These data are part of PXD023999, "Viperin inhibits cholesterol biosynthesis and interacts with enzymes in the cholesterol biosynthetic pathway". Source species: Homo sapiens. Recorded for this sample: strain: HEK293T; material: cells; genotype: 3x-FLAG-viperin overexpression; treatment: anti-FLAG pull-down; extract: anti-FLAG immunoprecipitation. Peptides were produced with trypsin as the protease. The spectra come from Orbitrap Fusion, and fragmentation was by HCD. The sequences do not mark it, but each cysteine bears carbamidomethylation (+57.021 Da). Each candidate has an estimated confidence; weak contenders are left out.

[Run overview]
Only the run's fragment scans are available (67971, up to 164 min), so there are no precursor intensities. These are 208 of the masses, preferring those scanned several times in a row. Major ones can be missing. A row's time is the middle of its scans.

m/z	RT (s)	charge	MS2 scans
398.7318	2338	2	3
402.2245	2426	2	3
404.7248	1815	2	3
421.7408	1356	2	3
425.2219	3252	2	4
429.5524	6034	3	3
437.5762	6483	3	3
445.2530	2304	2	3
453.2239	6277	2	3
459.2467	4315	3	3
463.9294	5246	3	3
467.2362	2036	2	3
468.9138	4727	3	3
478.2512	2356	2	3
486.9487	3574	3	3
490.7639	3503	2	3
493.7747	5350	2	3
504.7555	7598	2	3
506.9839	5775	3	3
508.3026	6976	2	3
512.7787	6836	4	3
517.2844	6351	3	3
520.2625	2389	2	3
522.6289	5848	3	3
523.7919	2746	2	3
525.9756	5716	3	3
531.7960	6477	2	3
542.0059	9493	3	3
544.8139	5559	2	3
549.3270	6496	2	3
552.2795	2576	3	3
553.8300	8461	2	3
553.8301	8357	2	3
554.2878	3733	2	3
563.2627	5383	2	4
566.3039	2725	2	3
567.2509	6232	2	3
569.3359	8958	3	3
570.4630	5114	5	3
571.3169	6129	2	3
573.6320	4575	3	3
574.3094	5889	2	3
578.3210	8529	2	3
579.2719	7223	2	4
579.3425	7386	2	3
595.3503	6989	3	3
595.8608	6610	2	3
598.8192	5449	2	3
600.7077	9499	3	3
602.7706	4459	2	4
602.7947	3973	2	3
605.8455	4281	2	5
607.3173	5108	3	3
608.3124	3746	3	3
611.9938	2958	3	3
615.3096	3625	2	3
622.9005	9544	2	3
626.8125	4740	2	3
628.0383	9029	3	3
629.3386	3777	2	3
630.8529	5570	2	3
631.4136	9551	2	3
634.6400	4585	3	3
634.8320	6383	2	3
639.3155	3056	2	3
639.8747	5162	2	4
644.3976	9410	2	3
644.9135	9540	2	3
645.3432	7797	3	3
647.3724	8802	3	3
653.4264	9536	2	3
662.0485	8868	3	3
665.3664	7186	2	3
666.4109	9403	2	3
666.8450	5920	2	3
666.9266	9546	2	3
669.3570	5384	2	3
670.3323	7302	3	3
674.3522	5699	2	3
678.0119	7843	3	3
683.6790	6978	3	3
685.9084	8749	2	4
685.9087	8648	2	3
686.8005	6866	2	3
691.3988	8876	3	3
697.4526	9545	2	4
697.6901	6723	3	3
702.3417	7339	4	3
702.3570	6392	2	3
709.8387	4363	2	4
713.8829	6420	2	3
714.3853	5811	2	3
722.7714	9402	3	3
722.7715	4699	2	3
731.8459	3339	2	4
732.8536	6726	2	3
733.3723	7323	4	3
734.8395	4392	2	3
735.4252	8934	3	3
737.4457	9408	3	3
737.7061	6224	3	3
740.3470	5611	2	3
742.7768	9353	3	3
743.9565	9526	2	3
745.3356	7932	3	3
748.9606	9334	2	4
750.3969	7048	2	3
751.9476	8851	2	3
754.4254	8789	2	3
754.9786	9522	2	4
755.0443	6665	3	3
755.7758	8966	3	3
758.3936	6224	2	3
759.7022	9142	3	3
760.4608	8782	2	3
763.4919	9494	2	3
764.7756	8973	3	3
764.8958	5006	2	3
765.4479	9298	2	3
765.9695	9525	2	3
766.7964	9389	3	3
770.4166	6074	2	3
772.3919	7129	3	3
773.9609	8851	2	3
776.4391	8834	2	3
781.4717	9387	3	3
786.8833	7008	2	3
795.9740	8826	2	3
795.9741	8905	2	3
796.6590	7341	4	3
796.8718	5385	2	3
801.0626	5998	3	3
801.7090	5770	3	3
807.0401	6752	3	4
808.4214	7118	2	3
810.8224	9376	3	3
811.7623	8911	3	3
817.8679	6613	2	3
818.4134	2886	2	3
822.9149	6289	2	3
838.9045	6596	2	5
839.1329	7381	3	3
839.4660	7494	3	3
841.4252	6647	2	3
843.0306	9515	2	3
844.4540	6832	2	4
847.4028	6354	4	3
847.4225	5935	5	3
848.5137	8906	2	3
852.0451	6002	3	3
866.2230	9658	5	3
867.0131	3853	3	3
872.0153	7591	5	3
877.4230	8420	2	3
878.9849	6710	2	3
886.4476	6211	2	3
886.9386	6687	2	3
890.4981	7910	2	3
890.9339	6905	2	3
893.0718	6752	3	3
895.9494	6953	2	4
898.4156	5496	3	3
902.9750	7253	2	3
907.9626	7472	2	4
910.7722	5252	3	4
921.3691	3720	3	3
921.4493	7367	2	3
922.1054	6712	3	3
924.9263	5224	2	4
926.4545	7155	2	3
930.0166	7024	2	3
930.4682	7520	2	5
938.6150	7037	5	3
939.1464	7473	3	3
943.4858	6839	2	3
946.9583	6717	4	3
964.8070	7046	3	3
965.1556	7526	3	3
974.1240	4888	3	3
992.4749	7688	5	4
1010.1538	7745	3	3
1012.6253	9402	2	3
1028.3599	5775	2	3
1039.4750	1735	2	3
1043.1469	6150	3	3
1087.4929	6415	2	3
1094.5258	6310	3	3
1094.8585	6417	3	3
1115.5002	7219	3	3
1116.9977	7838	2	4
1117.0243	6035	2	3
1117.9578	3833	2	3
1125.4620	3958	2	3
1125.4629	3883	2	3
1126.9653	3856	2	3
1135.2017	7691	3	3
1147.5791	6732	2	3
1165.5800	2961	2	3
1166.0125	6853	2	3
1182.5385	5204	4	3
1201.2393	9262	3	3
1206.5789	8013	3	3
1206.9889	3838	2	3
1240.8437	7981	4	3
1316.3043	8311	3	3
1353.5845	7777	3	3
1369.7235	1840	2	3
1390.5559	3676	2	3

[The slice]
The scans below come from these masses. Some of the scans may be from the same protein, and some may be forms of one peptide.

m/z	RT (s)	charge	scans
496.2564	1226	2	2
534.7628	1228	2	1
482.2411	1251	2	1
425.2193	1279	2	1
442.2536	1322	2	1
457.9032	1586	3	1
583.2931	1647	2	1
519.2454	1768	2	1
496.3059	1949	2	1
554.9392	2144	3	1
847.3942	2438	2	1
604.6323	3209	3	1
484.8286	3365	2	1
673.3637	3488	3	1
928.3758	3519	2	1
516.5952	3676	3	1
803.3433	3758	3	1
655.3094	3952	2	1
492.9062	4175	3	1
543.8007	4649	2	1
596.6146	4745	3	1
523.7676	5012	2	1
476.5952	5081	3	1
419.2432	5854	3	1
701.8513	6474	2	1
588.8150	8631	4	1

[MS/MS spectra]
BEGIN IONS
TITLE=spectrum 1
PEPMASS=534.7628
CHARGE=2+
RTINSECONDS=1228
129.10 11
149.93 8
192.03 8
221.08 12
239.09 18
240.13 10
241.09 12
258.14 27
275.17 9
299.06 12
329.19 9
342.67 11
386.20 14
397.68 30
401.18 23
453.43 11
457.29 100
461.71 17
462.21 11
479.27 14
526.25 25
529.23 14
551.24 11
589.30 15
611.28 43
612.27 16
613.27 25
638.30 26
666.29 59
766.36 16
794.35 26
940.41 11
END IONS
Rank 1: REDQHQQK [98%]
Fragment matches: 275.17 y2 +QK; 401.18 b3 +RED; 529.23 b4 +Q; 666.29 b5 +H; 794.35 b6 +Q; 397.68 b6++; 461.71 b7++ +Q; 129.10 y1-H2O; 258.14 y2-NH3; 386.20 y3-NH3; 638.30 a5; 766.36 a6; 526.25 precursor-NH3++

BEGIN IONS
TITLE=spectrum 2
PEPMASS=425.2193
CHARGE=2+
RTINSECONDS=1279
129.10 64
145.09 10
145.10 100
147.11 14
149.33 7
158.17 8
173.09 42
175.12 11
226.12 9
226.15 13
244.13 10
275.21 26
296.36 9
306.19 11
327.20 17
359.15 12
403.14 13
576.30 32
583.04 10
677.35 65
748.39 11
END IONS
Rank 1: TATADDKK [99%]
Fragment matches: 147.11 y1 +K; 275.21 y2 +K; 576.30 y5 +ADD; 677.35 y6 +T; 748.39 y7 +A; 173.09 b2 +TA; 129.10 y1-H2O; 244.13 y4-H2O++; 145.10 a2; 403.14 int. TADD

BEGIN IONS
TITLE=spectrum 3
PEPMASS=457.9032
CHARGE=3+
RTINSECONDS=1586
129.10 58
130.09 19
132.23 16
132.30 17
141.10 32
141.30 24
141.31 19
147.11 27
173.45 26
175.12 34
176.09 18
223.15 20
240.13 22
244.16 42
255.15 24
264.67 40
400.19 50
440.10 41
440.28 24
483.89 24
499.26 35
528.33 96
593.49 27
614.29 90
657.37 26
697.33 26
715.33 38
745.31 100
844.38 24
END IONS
Rank 1: RQDVDTEPQKR [99%]
Fragment matches: 175.12 y1 +R; 528.33 y4 +PQK; 264.67 y4++; 657.37 y5 +E; 400.19 b3 +RQD; 499.26 b4 +V; 614.29 b5 +D; 715.33 b6 +T; 844.38 b7 +E; 697.33 b6-H2O

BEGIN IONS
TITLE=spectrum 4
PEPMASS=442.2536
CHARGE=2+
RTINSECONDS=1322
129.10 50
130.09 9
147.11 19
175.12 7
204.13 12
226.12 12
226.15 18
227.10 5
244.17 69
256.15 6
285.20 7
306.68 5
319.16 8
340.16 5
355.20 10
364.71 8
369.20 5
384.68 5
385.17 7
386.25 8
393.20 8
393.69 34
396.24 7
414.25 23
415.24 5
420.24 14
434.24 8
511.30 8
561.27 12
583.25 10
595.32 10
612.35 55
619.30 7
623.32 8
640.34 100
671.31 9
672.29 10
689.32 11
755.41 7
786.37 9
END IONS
Rank 1: RKEPEPK [98%]
Fragment matches: 147.11 y1 +K; 244.17 y2 +P; 285.20 b2 +RK; 414.25 b3 +E; 511.30 b4 +P; 256.15 b4++; 640.34 b5 +E; 369.20 b6++ +P; 129.10 y1-H2O; 130.09 y1-NH3; 226.15 y2-H2O; 355.20 y3-H2O; 396.24 b3-H2O; 623.32 b5-NH3; 386.25 a3; 612.35 a5; 227.10 int. EP

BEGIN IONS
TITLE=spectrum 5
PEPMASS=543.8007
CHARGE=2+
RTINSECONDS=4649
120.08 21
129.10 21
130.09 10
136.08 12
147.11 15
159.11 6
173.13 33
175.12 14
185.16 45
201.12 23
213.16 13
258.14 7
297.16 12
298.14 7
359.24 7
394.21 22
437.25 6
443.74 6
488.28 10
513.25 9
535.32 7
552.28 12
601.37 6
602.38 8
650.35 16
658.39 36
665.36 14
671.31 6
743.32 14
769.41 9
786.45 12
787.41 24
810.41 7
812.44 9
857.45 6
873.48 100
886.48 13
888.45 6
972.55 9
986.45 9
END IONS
Rank 1: SLVHDLFQK [99%]
Fragment matches: 147.11 y1 +K; 535.32 y4 +LFQ; 650.35 y5 +D; 787.41 y6 +H; 394.21 y6++; 886.48 y7 +V; 443.74 y7++; 201.12 b2 +SL; 437.25 b4 +VH; 552.28 b5 +D; 665.36 b6 +L; 812.44 b7 +F; 129.10 y1-H2O; 130.09 y1-NH3; 258.14 y2-NH3; 173.13 a2; 513.25 int. HDLF; 120.08 immonium F
Apparently also in the isolation window: LVSQGLEALR, charge 2, m/z 543.32; its peaks: 175.12 y1; 213.16 b2; 359.24 y3; 488.28 y4; 601.37 y5; 658.39 y6; 786.45 y7; 873.48 y8; 972.55 y9

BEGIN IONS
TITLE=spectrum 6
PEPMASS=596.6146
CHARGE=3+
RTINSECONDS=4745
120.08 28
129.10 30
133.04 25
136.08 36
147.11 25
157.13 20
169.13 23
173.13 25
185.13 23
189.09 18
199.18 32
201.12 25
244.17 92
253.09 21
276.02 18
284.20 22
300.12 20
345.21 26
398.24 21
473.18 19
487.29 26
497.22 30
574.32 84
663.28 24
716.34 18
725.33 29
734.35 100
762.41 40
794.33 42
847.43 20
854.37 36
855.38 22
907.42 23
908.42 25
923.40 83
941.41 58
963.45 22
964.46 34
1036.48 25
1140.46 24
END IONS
Rank 1: IMDHVEESLCSAATPK [99%]
Fragment matches: 147.11 y1 +K; 244.17 y2 +P; 345.21 y3 +T; 487.29 y5 +AA; 574.32 y6 +S; 734.35 y7 +C; 847.43 y8 +L; 497.22 b4; 725.33 b6 +VE; 854.37 b7 +E; 941.41 b8 +S; 129.10 y1-H2O; 398.24 y4-H2O; 716.34 y7-H2O; 923.40 b8-H2O; 1036.48 b9-H2O; 173.13 int. SL-CO; 201.12 int. SL; 253.09 int. DH; 133.04 immonium C(cam)

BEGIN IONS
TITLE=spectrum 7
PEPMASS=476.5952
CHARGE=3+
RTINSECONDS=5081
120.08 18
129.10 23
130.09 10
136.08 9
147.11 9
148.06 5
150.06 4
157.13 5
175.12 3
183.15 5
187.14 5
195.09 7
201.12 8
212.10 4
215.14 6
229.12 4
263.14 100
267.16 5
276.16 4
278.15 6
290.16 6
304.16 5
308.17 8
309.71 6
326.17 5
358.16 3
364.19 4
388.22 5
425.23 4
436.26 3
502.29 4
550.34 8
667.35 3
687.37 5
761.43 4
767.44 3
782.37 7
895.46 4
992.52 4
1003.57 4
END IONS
Rank 1: HGLKPLDIEFMK [99%]
Fragment matches: 147.11 y1 +K; 278.15 y2 +M; 425.23 y3 +F; 667.35 y5 +IE; 782.37 y6 +D; 895.46 y7 +L; 992.52 y8 +P; 195.09 b2 +HG; 308.17 b3 +L; 436.26 b4 +K; 267.16 b5++ +P; 761.43 b7 +LD; 1003.57 b9 +IE; 502.29 b9++; 129.10 y1-H2O; 130.09 y1-NH3; 290.16 b3-H2O; 326.17 int. PLD; 358.16 int. DIE; 120.08 immonium F

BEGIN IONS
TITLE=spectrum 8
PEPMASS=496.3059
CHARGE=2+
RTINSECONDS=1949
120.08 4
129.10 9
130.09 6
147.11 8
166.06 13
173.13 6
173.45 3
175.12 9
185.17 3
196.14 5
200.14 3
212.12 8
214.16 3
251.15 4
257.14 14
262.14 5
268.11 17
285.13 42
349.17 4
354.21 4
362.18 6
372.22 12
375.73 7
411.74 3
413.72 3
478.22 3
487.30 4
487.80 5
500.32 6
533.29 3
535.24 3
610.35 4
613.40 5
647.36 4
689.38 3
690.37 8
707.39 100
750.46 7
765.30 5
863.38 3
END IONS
Rank 1: QIHIKPGAK [99%]
Fragment matches: 147.11 y1 +K; 372.22 y4 +PGA; 500.32 y5 +K; 613.40 y6 +I; 750.46 y7 +H; 375.73 y7++; 129.10 y1-H2O; 130.09 y1-NH3; 200.14 y2-H2O; 362.18 b3-NH3; 214.16 a2; 487.30 precursor-H2O++; 487.80 precursor-NH3++

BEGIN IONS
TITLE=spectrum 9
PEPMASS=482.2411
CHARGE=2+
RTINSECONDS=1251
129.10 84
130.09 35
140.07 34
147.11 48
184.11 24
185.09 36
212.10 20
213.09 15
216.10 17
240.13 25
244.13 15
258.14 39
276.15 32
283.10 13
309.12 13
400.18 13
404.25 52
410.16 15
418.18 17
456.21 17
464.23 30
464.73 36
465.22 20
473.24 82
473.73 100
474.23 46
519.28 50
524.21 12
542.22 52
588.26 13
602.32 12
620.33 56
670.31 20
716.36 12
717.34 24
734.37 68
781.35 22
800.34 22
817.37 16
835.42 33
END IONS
Rank 1: QTNTDKEK [99%]
Fragment matches: 147.11 y1 +K; 276.15 y2 +E; 404.25 y3 +K; 519.28 y4 +D; 620.33 y5 +T; 734.37 y6 +N; 835.42 y7 +T; 817.37 b7; 129.10 y1-H2O; 130.09 y1-NH3; 258.14 y2-H2O; 602.32 y5-H2O; 716.36 y6-H2O; 717.34 y6-NH3; 212.10 b2-H2O; 213.09 b2-NH3; 542.22 b5-H2O; 670.31 b6-H2O; 800.34 b7-NH3; 400.18 b7-H2O++; 473.24 precursor-H2O++; 473.73 precursor-NH3++; 216.10 int. TN; 244.13 int. DK

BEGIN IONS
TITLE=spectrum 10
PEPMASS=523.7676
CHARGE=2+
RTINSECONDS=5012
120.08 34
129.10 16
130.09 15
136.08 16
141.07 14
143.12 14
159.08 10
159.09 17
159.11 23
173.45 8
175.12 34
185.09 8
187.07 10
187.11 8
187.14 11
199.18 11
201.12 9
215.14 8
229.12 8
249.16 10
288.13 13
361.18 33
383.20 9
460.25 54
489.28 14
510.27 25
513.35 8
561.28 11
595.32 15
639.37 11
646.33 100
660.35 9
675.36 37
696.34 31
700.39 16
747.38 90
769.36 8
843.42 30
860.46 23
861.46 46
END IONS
Rank 1: ADLTWVGER [99%]
Fragment matches: 175.12 y1 +R; 361.18 y3 +GE; 460.25 y4 +V; 646.33 y5 +W; 747.38 y6 +T; 860.46 y7 +L; 187.07 b2 +AD; 383.20 b4-H2O; 159.08 a2; 187.14 int. LT-CO; 201.12 int. DL-CO; 215.14 int. LT; 229.12 int. DL; 288.13 int. TW; 159.09 immonium W

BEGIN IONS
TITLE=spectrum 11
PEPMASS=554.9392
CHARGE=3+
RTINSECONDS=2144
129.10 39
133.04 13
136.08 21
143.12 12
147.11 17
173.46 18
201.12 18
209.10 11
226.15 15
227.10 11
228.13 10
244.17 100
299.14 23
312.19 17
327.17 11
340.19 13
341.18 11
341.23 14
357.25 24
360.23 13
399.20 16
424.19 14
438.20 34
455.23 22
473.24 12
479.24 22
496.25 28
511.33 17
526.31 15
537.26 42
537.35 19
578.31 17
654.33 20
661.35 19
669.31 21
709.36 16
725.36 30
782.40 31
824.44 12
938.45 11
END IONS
Rank 1: AHAAQVTCVAASPHKD [99%]
Fragment matches: 399.20 y3 +HKD; 496.25 y4 +P; 654.33 y6 +AS; 725.36 y7 +A; 824.44 y8 +V; 209.10 b2 +AH; 479.24 b5 +AAQ; 578.31 b6 +V; 340.19 b7++ +T; 938.45 b9 +CV; 661.35 b7-H2O; 327.17 int. AASP; 133.04 immonium C(cam)

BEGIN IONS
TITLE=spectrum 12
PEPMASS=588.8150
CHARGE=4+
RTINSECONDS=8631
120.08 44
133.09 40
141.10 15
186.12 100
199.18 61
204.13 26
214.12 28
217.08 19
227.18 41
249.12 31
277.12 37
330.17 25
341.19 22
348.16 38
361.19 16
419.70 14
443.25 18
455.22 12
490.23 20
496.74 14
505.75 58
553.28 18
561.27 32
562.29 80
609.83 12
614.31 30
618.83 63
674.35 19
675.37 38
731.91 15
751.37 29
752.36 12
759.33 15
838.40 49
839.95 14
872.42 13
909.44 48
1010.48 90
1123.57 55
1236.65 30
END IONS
Rank 1: NVFEALSELIILTASHCLHGK [99%]
Fragment matches: 204.13 y2 +GK; 341.19 y3 +H; 614.31 y5 +CL; 751.37 y6 +H; 838.40 y7 +S; 419.70 y7++; 909.44 y8 +A; 455.22 y8++; 1010.48 y9 +T; 505.75 y9++; 1123.57 y10 +L; 562.29 y10++; 1236.65 y11 +I; 618.83 y11++; 675.37 y12++ +I; 731.91 y13++ +L; 839.95 y15++ +SE; 214.12 b2 +NV; 361.19 b3 +F; 490.23 b4 +E; 561.27 b5 +A; 674.35 b6 +L; 496.74 y9-H2O++; 553.28 y10-H2O++; 609.83 y11-H2O++; 872.42 b8-H2O; 186.12 a2; 199.18 int. LI-CO; 217.08 int. SE; 227.18 int. LI; 249.12 int. FE-CO; 277.12 int. FE; 330.17 int. LSE; 348.16 int. FEA; 443.25 int. LSEL; 120.08 immonium F

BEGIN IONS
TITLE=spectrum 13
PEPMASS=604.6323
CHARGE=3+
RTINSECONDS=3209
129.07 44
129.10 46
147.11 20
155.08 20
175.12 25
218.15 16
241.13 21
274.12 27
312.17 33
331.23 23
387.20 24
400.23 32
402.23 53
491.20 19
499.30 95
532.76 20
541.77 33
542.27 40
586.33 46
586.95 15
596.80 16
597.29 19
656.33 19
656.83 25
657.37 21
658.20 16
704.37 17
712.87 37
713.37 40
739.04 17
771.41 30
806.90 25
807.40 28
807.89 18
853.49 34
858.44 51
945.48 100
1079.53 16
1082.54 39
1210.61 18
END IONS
Rank 1: AGAGMITQHSSNASPINR [99%]
Fragment matches: 175.12 y1 +R; 499.30 y4 +PIN; 586.33 y5 +S; 657.37 y6 +A; 771.41 y7 +N; 858.44 y8 +S; 945.48 y9 +S; 1082.54 y10 +H; 541.77 y10++; 656.33 y12++ +TQ; 712.87 y13++ +I; 806.90 y15++ +GM; 129.07 b2 +AG; 532.76 y10-H2O++; 596.80 y11-H2O++; 597.29 y11-NH3++; 542.27 y10++ isotope; 656.83 y12++ isotope; 713.37 y13++ isotope; 807.40 y15++ isotope

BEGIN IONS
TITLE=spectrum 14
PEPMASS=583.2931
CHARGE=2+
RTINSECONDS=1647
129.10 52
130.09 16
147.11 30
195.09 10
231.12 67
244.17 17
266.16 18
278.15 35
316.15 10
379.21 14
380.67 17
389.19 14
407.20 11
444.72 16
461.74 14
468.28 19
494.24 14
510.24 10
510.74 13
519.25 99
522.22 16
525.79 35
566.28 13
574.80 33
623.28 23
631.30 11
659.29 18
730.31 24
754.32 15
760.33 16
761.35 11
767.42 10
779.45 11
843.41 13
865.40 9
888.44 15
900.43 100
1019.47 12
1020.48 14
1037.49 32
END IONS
Rank 1: KHGLAHDEMK [99%]
Fragment matches: 147.11 y1 +K; 278.15 y2 +M; 407.20 y3 +E; 522.22 y4 +D; 659.29 y5 +H; 730.31 y6 +A; 843.41 y7 +L; 900.43 y8 +G; 1037.49 y9 +H; 519.25 y9++; 266.16 b2 +KH; 888.44 b8; 444.72 b8++; 1019.47 b9 +M; 510.24 b9++; 129.10 y1-H2O; 130.09 y1-NH3; 389.19 y3-H2O; 195.09 int. HG; 379.21 int. HGLA; 1020.48 b9 isotope

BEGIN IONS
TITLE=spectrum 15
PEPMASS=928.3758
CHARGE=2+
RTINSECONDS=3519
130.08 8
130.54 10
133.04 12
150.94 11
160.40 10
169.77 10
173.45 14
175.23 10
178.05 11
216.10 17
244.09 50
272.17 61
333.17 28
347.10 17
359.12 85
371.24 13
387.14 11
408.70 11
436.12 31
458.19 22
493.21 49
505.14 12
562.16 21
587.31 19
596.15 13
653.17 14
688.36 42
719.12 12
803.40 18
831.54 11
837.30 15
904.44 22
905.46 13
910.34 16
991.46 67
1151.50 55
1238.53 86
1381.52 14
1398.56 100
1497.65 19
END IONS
Rank 1: NEDVCSCSTDTSEVPR [99%]
Fragment matches: 272.17 y2 +PR; 371.24 y3 +V; 587.31 y5 +SE; 688.36 y6 +T; 803.40 y7 +D; 904.44 y8 +T; 991.46 y9 +S; 1151.50 y10 +C; 1238.53 y11 +S; 1398.56 y12 +C; 244.09 b2 +NE; 359.12 b3 +D; 458.19 b4 +V; 216.10 a2; 133.04 immonium C(cam)

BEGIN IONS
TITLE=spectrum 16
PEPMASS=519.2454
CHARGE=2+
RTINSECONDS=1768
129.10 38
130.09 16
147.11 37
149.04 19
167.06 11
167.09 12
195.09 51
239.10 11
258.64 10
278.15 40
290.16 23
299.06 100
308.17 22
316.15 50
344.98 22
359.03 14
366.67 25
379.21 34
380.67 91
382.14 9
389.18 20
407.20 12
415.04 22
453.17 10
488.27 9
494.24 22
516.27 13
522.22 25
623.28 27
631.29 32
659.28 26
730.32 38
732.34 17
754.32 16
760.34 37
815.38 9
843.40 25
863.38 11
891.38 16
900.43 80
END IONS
Against scan 14, the neutral mass is about 128.10 Da lighter. Shared peaks include scan 14's y1, y2, y3, y4, y5, y6, y7 and y8. Shifted by that mass, divided by the ion's charge: scan 14's b8 to 760.34 (b7 here), b8++ to 380.67 (b7++ here), b9 to 891.38 (b8 here).
Rank 1: HGLAHDEMK [99%]
Fragment matches: 147.11 y1 +K; 278.15 y2 +M; 407.20 y3 +E; 522.22 y4 +D; 659.28 y5 +H; 730.32 y6 +A; 843.40 y7 +L; 900.43 y8 +G; 195.09 b2 +HG; 308.17 b3 +L; 379.21 b4 +A; 516.27 b5 +H; 258.64 b5++; 631.29 b6 +D; 316.15 b6++; 760.34 b7 +E; 380.67 b7++; 891.38 b8 +M; 129.10 y1-H2O; 130.09 y1-NH3; 389.18 y3-H2O; 290.16 b3-H2O; 167.09 a2; 488.27 a5; 732.34 a7; 863.38 a8; 382.14 int. HDE; 453.17 int. AHDE

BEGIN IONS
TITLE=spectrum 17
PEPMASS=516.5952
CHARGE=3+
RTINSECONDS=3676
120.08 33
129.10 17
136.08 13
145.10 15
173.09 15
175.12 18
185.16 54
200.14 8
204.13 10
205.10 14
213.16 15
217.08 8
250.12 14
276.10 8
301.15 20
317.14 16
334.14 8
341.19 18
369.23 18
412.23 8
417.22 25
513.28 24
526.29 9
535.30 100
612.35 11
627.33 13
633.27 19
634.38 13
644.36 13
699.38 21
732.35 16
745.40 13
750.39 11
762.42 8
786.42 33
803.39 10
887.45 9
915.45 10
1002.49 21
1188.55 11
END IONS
Rank 1: LVFGESESSVTAHGK [99%]
Fragment matches: 204.13 y2 +GK; 341.19 y3 +H; 412.23 y4 +A; 513.28 y5 +T; 612.35 y6 +V; 699.38 y7 +S; 786.42 y8 +S; 915.45 y9 +E; 1002.49 y10 +S; 1188.55 y12 +GE; 213.16 b2 +LV; 129.10 y1-H2O; 185.16 a2; 334.14 int. FGE; 120.08 immonium F

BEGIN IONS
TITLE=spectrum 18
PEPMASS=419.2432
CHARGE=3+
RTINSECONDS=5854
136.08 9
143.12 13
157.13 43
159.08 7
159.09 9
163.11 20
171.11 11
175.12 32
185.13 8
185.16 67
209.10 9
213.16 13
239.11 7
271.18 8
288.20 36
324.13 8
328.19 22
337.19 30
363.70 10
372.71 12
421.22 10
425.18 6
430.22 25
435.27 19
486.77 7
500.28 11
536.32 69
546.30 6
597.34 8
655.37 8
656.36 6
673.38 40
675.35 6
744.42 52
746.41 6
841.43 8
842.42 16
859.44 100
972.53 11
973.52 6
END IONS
Rank 1: IVALN[Deamidated]AHTFLR [99%]
Fragment matches: 175.12 y1 +R; 288.20 y2 +L; 435.27 y3 +F; 536.32 y4 +T; 673.38 y5 +H; 337.19 y5++; 744.42 y6 +A; 372.71 y6++; 859.44 y7 +N[Deamidated]; 430.22 y7++; 972.53 y8 +L; 486.77 y8++; 213.16 b2 +IV; 271.18 y2-NH3; 655.37 y5-H2O; 328.19 y5-H2O++; 363.70 y6-H2O++; 841.43 y7-H2O; 842.42 y7-NH3; 421.22 y7-H2O++; 185.16 a2; 143.12 int. VA-CO; 157.13 int. AL-CO; 171.11 int. VA; 185.13 int. AL; 209.10 int. AH; 239.11 int. HT; 324.13 int. N[Deamidated]AH

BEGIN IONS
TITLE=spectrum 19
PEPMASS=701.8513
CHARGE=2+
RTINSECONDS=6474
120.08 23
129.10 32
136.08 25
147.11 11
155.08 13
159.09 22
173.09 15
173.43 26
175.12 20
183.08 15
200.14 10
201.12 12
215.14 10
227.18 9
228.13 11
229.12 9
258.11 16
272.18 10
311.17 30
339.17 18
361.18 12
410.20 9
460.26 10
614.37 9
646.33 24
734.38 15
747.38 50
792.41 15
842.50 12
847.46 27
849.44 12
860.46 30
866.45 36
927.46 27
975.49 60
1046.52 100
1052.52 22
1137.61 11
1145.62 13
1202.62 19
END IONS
Compared with scan 10, the neutral mass is about 356.17 Da heavier. The peaks in common include that scan's y1, y3, y5, y6 and y7.
Rank 1: EAGVADLTWVGER [99%]
Fragment matches: 175.12 y1 +R; 361.18 y3 +GE; 646.33 y5 +WV; 747.38 y6 +T; 860.46 y7 +L; 975.49 y8 +D; 1046.52 y9 +A; 1202.62 y11 +GV; 258.11 b3 +EAG; 183.08 b2-H2O; 339.17 b4-H2O; 410.20 b5-H2O; 173.09 a2; 201.12 int. DL-CO; 215.14 int. LT; 228.13 int. AGV; 229.12 int. DL; 159.09 immonium W

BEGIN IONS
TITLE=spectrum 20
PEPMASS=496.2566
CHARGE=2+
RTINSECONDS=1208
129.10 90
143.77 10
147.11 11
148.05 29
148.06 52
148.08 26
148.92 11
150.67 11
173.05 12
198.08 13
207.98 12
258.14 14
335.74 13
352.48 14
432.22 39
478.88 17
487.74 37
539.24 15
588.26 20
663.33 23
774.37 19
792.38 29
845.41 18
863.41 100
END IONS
Rank 1: KAESGDKEK [99%]
Fragment matches: 147.11 y1 +K; 663.33 y6; 792.38 y7 +E; 863.41 y8 +A; 845.41 b8; 129.10 y1-H2O; 258.14 y2-H2O; 774.37 y7-H2O; 487.74 precursor-NH3++

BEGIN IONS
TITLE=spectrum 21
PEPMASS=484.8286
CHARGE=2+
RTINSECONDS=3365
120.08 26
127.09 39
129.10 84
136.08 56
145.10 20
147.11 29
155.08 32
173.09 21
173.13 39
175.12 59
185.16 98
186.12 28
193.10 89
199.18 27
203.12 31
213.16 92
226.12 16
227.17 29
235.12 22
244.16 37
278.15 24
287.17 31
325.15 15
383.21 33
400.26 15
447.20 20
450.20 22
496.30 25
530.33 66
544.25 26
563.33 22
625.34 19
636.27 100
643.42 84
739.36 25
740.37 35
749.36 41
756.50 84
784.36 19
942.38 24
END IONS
Rank 1: VLLLTGKPK [99%]
Fragment matches: 147.11 y1 +K; 244.16 y2 +P; 530.33 y5 +TGK; 643.42 y6 +L; 756.50 y7 +L; 213.16 b2 +VL; 129.10 y1-H2O; 185.16 a2; 287.17 int. TGK; 400.26 int. LTGK

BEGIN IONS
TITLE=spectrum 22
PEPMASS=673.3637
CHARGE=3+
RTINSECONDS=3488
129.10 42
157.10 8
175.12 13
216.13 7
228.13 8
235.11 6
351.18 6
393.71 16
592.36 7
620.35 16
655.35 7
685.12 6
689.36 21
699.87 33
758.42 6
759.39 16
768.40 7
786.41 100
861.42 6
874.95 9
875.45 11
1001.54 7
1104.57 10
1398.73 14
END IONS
Rank 1: GVLNVHPAASASKPSADQIR [90%]
Fragment matches: 175.12 y1 +R; 689.36 y6; 786.41 y7 +P; 393.71 y7++; 1001.54 y9 +SK; 1398.73 y14; 699.87 y14++; 768.40 y15++ +H; 874.95 y17++ +NV; 157.10 b2 +GV; 620.35 b6; 1104.57 b12; 759.39 y15-H2O++; 129.10 a2; 592.36 a6; 216.13 int. SK; 228.13 int. LN; 351.18 int. NVH; 875.45 y17++ isotope

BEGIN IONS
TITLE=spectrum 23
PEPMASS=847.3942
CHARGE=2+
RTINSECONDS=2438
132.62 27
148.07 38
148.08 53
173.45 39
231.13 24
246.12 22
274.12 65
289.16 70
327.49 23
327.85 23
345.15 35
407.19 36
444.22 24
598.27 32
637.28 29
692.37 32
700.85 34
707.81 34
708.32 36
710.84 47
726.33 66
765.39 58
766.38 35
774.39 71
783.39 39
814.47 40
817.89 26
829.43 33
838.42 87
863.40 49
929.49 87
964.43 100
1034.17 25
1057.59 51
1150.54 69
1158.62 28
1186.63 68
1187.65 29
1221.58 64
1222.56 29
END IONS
Rank 1: SWAQASVTHGAHGDGGR [99%]
Fragment matches: 289.16 y3 +GGR; 598.27 y6 +HGD; 726.33 y8 +GA; 863.40 y9 +H; 964.43 y10 +T; 1150.54 y12 +SV; 1221.58 y13 +A; 710.84 y15++ +AQ; 274.12 b2 +SW; 345.15 b3 +A; 708.32 y8-H2O; 246.12 a2

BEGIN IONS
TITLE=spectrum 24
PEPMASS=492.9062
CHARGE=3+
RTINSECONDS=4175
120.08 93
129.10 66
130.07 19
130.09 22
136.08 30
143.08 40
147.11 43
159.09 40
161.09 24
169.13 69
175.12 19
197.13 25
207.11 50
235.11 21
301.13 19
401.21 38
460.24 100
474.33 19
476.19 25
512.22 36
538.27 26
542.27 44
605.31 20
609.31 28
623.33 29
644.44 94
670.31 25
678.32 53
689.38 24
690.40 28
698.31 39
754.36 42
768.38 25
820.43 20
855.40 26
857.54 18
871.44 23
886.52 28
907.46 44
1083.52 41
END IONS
Rank 1: STFSFSMTKPSEK [90%]
Fragment matches: 147.11 y1 +K; 460.24 y4 +PSE; 689.38 y6 +TK; 820.43 y7 +M; 907.46 y8 +S; 129.10 y1-H2O; 130.09 y1-NH3; 161.09 a2; 120.08 immonium F

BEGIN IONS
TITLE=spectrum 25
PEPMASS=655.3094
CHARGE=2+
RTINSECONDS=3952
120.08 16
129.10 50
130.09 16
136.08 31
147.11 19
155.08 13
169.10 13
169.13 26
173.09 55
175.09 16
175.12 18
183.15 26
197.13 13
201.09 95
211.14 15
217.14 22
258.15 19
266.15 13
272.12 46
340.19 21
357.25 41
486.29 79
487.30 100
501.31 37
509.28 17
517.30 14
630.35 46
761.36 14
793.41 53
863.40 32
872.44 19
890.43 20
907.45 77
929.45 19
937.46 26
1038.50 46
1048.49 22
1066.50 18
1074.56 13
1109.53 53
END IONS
Rank 1: AEAMNYEGSPIK [99%]
Fragment matches: 147.11 y1 +K; 357.25 y3 +PI; 501.31 y5 +GS; 630.35 y6 +E; 793.41 y7 +Y; 907.45 y8 +N; 1038.50 y9 +M; 1109.53 y10 +A; 201.09 b2 +AE; 272.12 b3 +A; 129.10 y1-H2O; 130.09 y1-NH3; 890.43 y8-NH3; 173.09 a2; 183.15 int. PI-CO; 211.14 int. PI; 136.08 immonium Y

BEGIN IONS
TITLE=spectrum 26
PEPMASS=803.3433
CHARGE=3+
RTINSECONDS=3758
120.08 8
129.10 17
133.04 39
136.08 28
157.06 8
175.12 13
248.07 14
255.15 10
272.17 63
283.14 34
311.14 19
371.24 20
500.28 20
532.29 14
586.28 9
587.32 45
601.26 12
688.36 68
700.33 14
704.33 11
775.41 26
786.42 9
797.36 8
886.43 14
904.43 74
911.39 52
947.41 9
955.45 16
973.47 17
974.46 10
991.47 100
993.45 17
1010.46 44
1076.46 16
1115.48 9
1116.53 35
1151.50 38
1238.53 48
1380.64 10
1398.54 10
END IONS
Compared with scan 15, the neutral mass is about 552.27 Da heavier. Recurring here: scan 15's y2, y3, y5, y6, y8, y9, y10 and y11. Moved by the same mass: that scan's b3 to 911.39 (b7 here), b4 to 1010.46 (b8 here).
Rank 1: YFNKNEDVCSCSTDTSEVPR [99%]
Fragment matches: 175.12 y1 +R; 272.17 y2 +P; 371.24 y3 +V; 500.28 y4 +E; 587.32 y5 +S; 688.36 y6 +T; 904.43 y8 +TD; 991.47 y9 +S; 1151.50 y10 +C; 1238.53 y11 +S; 311.14 b2 +YF; 911.39 b7; 1010.46 b8 +V; 255.15 y2-NH3; 886.43 y8-H2O; 973.47 y9-H2O; 283.14 a2; 248.07 int. CS; 120.08 immonium F; 133.04 immonium C(cam); 136.08 immonium Y

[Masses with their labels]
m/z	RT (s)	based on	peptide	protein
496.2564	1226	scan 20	KAESGDKEK	SLTM
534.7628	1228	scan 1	REDQHQQK	NSRP1
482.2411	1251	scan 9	QTNTDKEK	THRAP3
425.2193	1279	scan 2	TATADDKK	BTF3 (or a close relative)
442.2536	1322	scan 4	RKEPEPK	FEN1
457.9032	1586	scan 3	RQDVDTEPQKR	ZC3H13
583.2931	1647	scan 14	KHGLAHDEMK	THRAP3
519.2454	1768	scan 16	HGLAHDEMK	THRAP3
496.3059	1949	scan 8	QIHIKPGAK	FBL
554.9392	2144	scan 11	AHAAQVTCVAASPHKD	WDR77
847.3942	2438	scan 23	SWAQASVTHGAHGDGGR	PRRC2A
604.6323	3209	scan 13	AGAGMITQHSSNASPINR	SLTM
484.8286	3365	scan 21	VLLLTGKPK	PDS5A
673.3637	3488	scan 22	GVLNVHPAASASKPSADQIR	PHF3
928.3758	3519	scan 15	NEDVCSCSTDTSEVPR	NUP153
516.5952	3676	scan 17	LVFGESESSVTAHGK	ZCCHC12 (or a close relative)
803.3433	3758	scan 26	YFNKNEDVCSCSTDTSEVPR	NUP153
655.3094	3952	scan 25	AEAMNYEGSPIK	NPM1
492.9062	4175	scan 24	STFSFSMTKPSEK	NUP153
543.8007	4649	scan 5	SLVHDLFQK	SMC4
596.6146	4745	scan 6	IMDHVEESLCSAATPK	BRAT1
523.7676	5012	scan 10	ADLTWVGER	WDR77
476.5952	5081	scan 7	HGLKPLDIEFMK	SEPTIN7
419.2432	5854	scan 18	IVALN[Deamidated]AHTFLR	FBL (or a close relative)
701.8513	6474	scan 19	EAGVADLTWVGER	WDR77
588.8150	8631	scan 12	NVFEALSELIILTASHCLHGK	CYP51A1

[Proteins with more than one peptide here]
- Scans 8 and 18: 2 peptides of rRNA 2'-O-methyltransferase fibrillarin (FBL, P22087). These scans cover residues 154-162 and 245-255 of its 321 residues. 1 of the peptides could also come from a close relative.
- Scans 9, 14 and 16: 3 peptides of Thyroid hormone receptor-associated protein 3 (THRAP3, Q9Y2W1). These scans cover residues 364-371 and 688-697 of its 955 residues.
- Scans 10, 11 and 19: 3 peptides of Methylosome protein WDR77 (WDR77, Q9BQA1). These scans cover residues 80-92 and 165-180 of its 342 residues.
- Scans 13 and 20: 2 peptides of SAFB-like transcription modulator (SLTM, Q9NWH9). These scans cover residues 327-335 and 989-1006 of its 1034 residues.
- Scans 15, 24 and 26: 3 peptides of Nuclear pore complex protein Nup153 (NUP153, P49790). These scans cover residues 58-77 and 1149-1161 of its 1475 residues.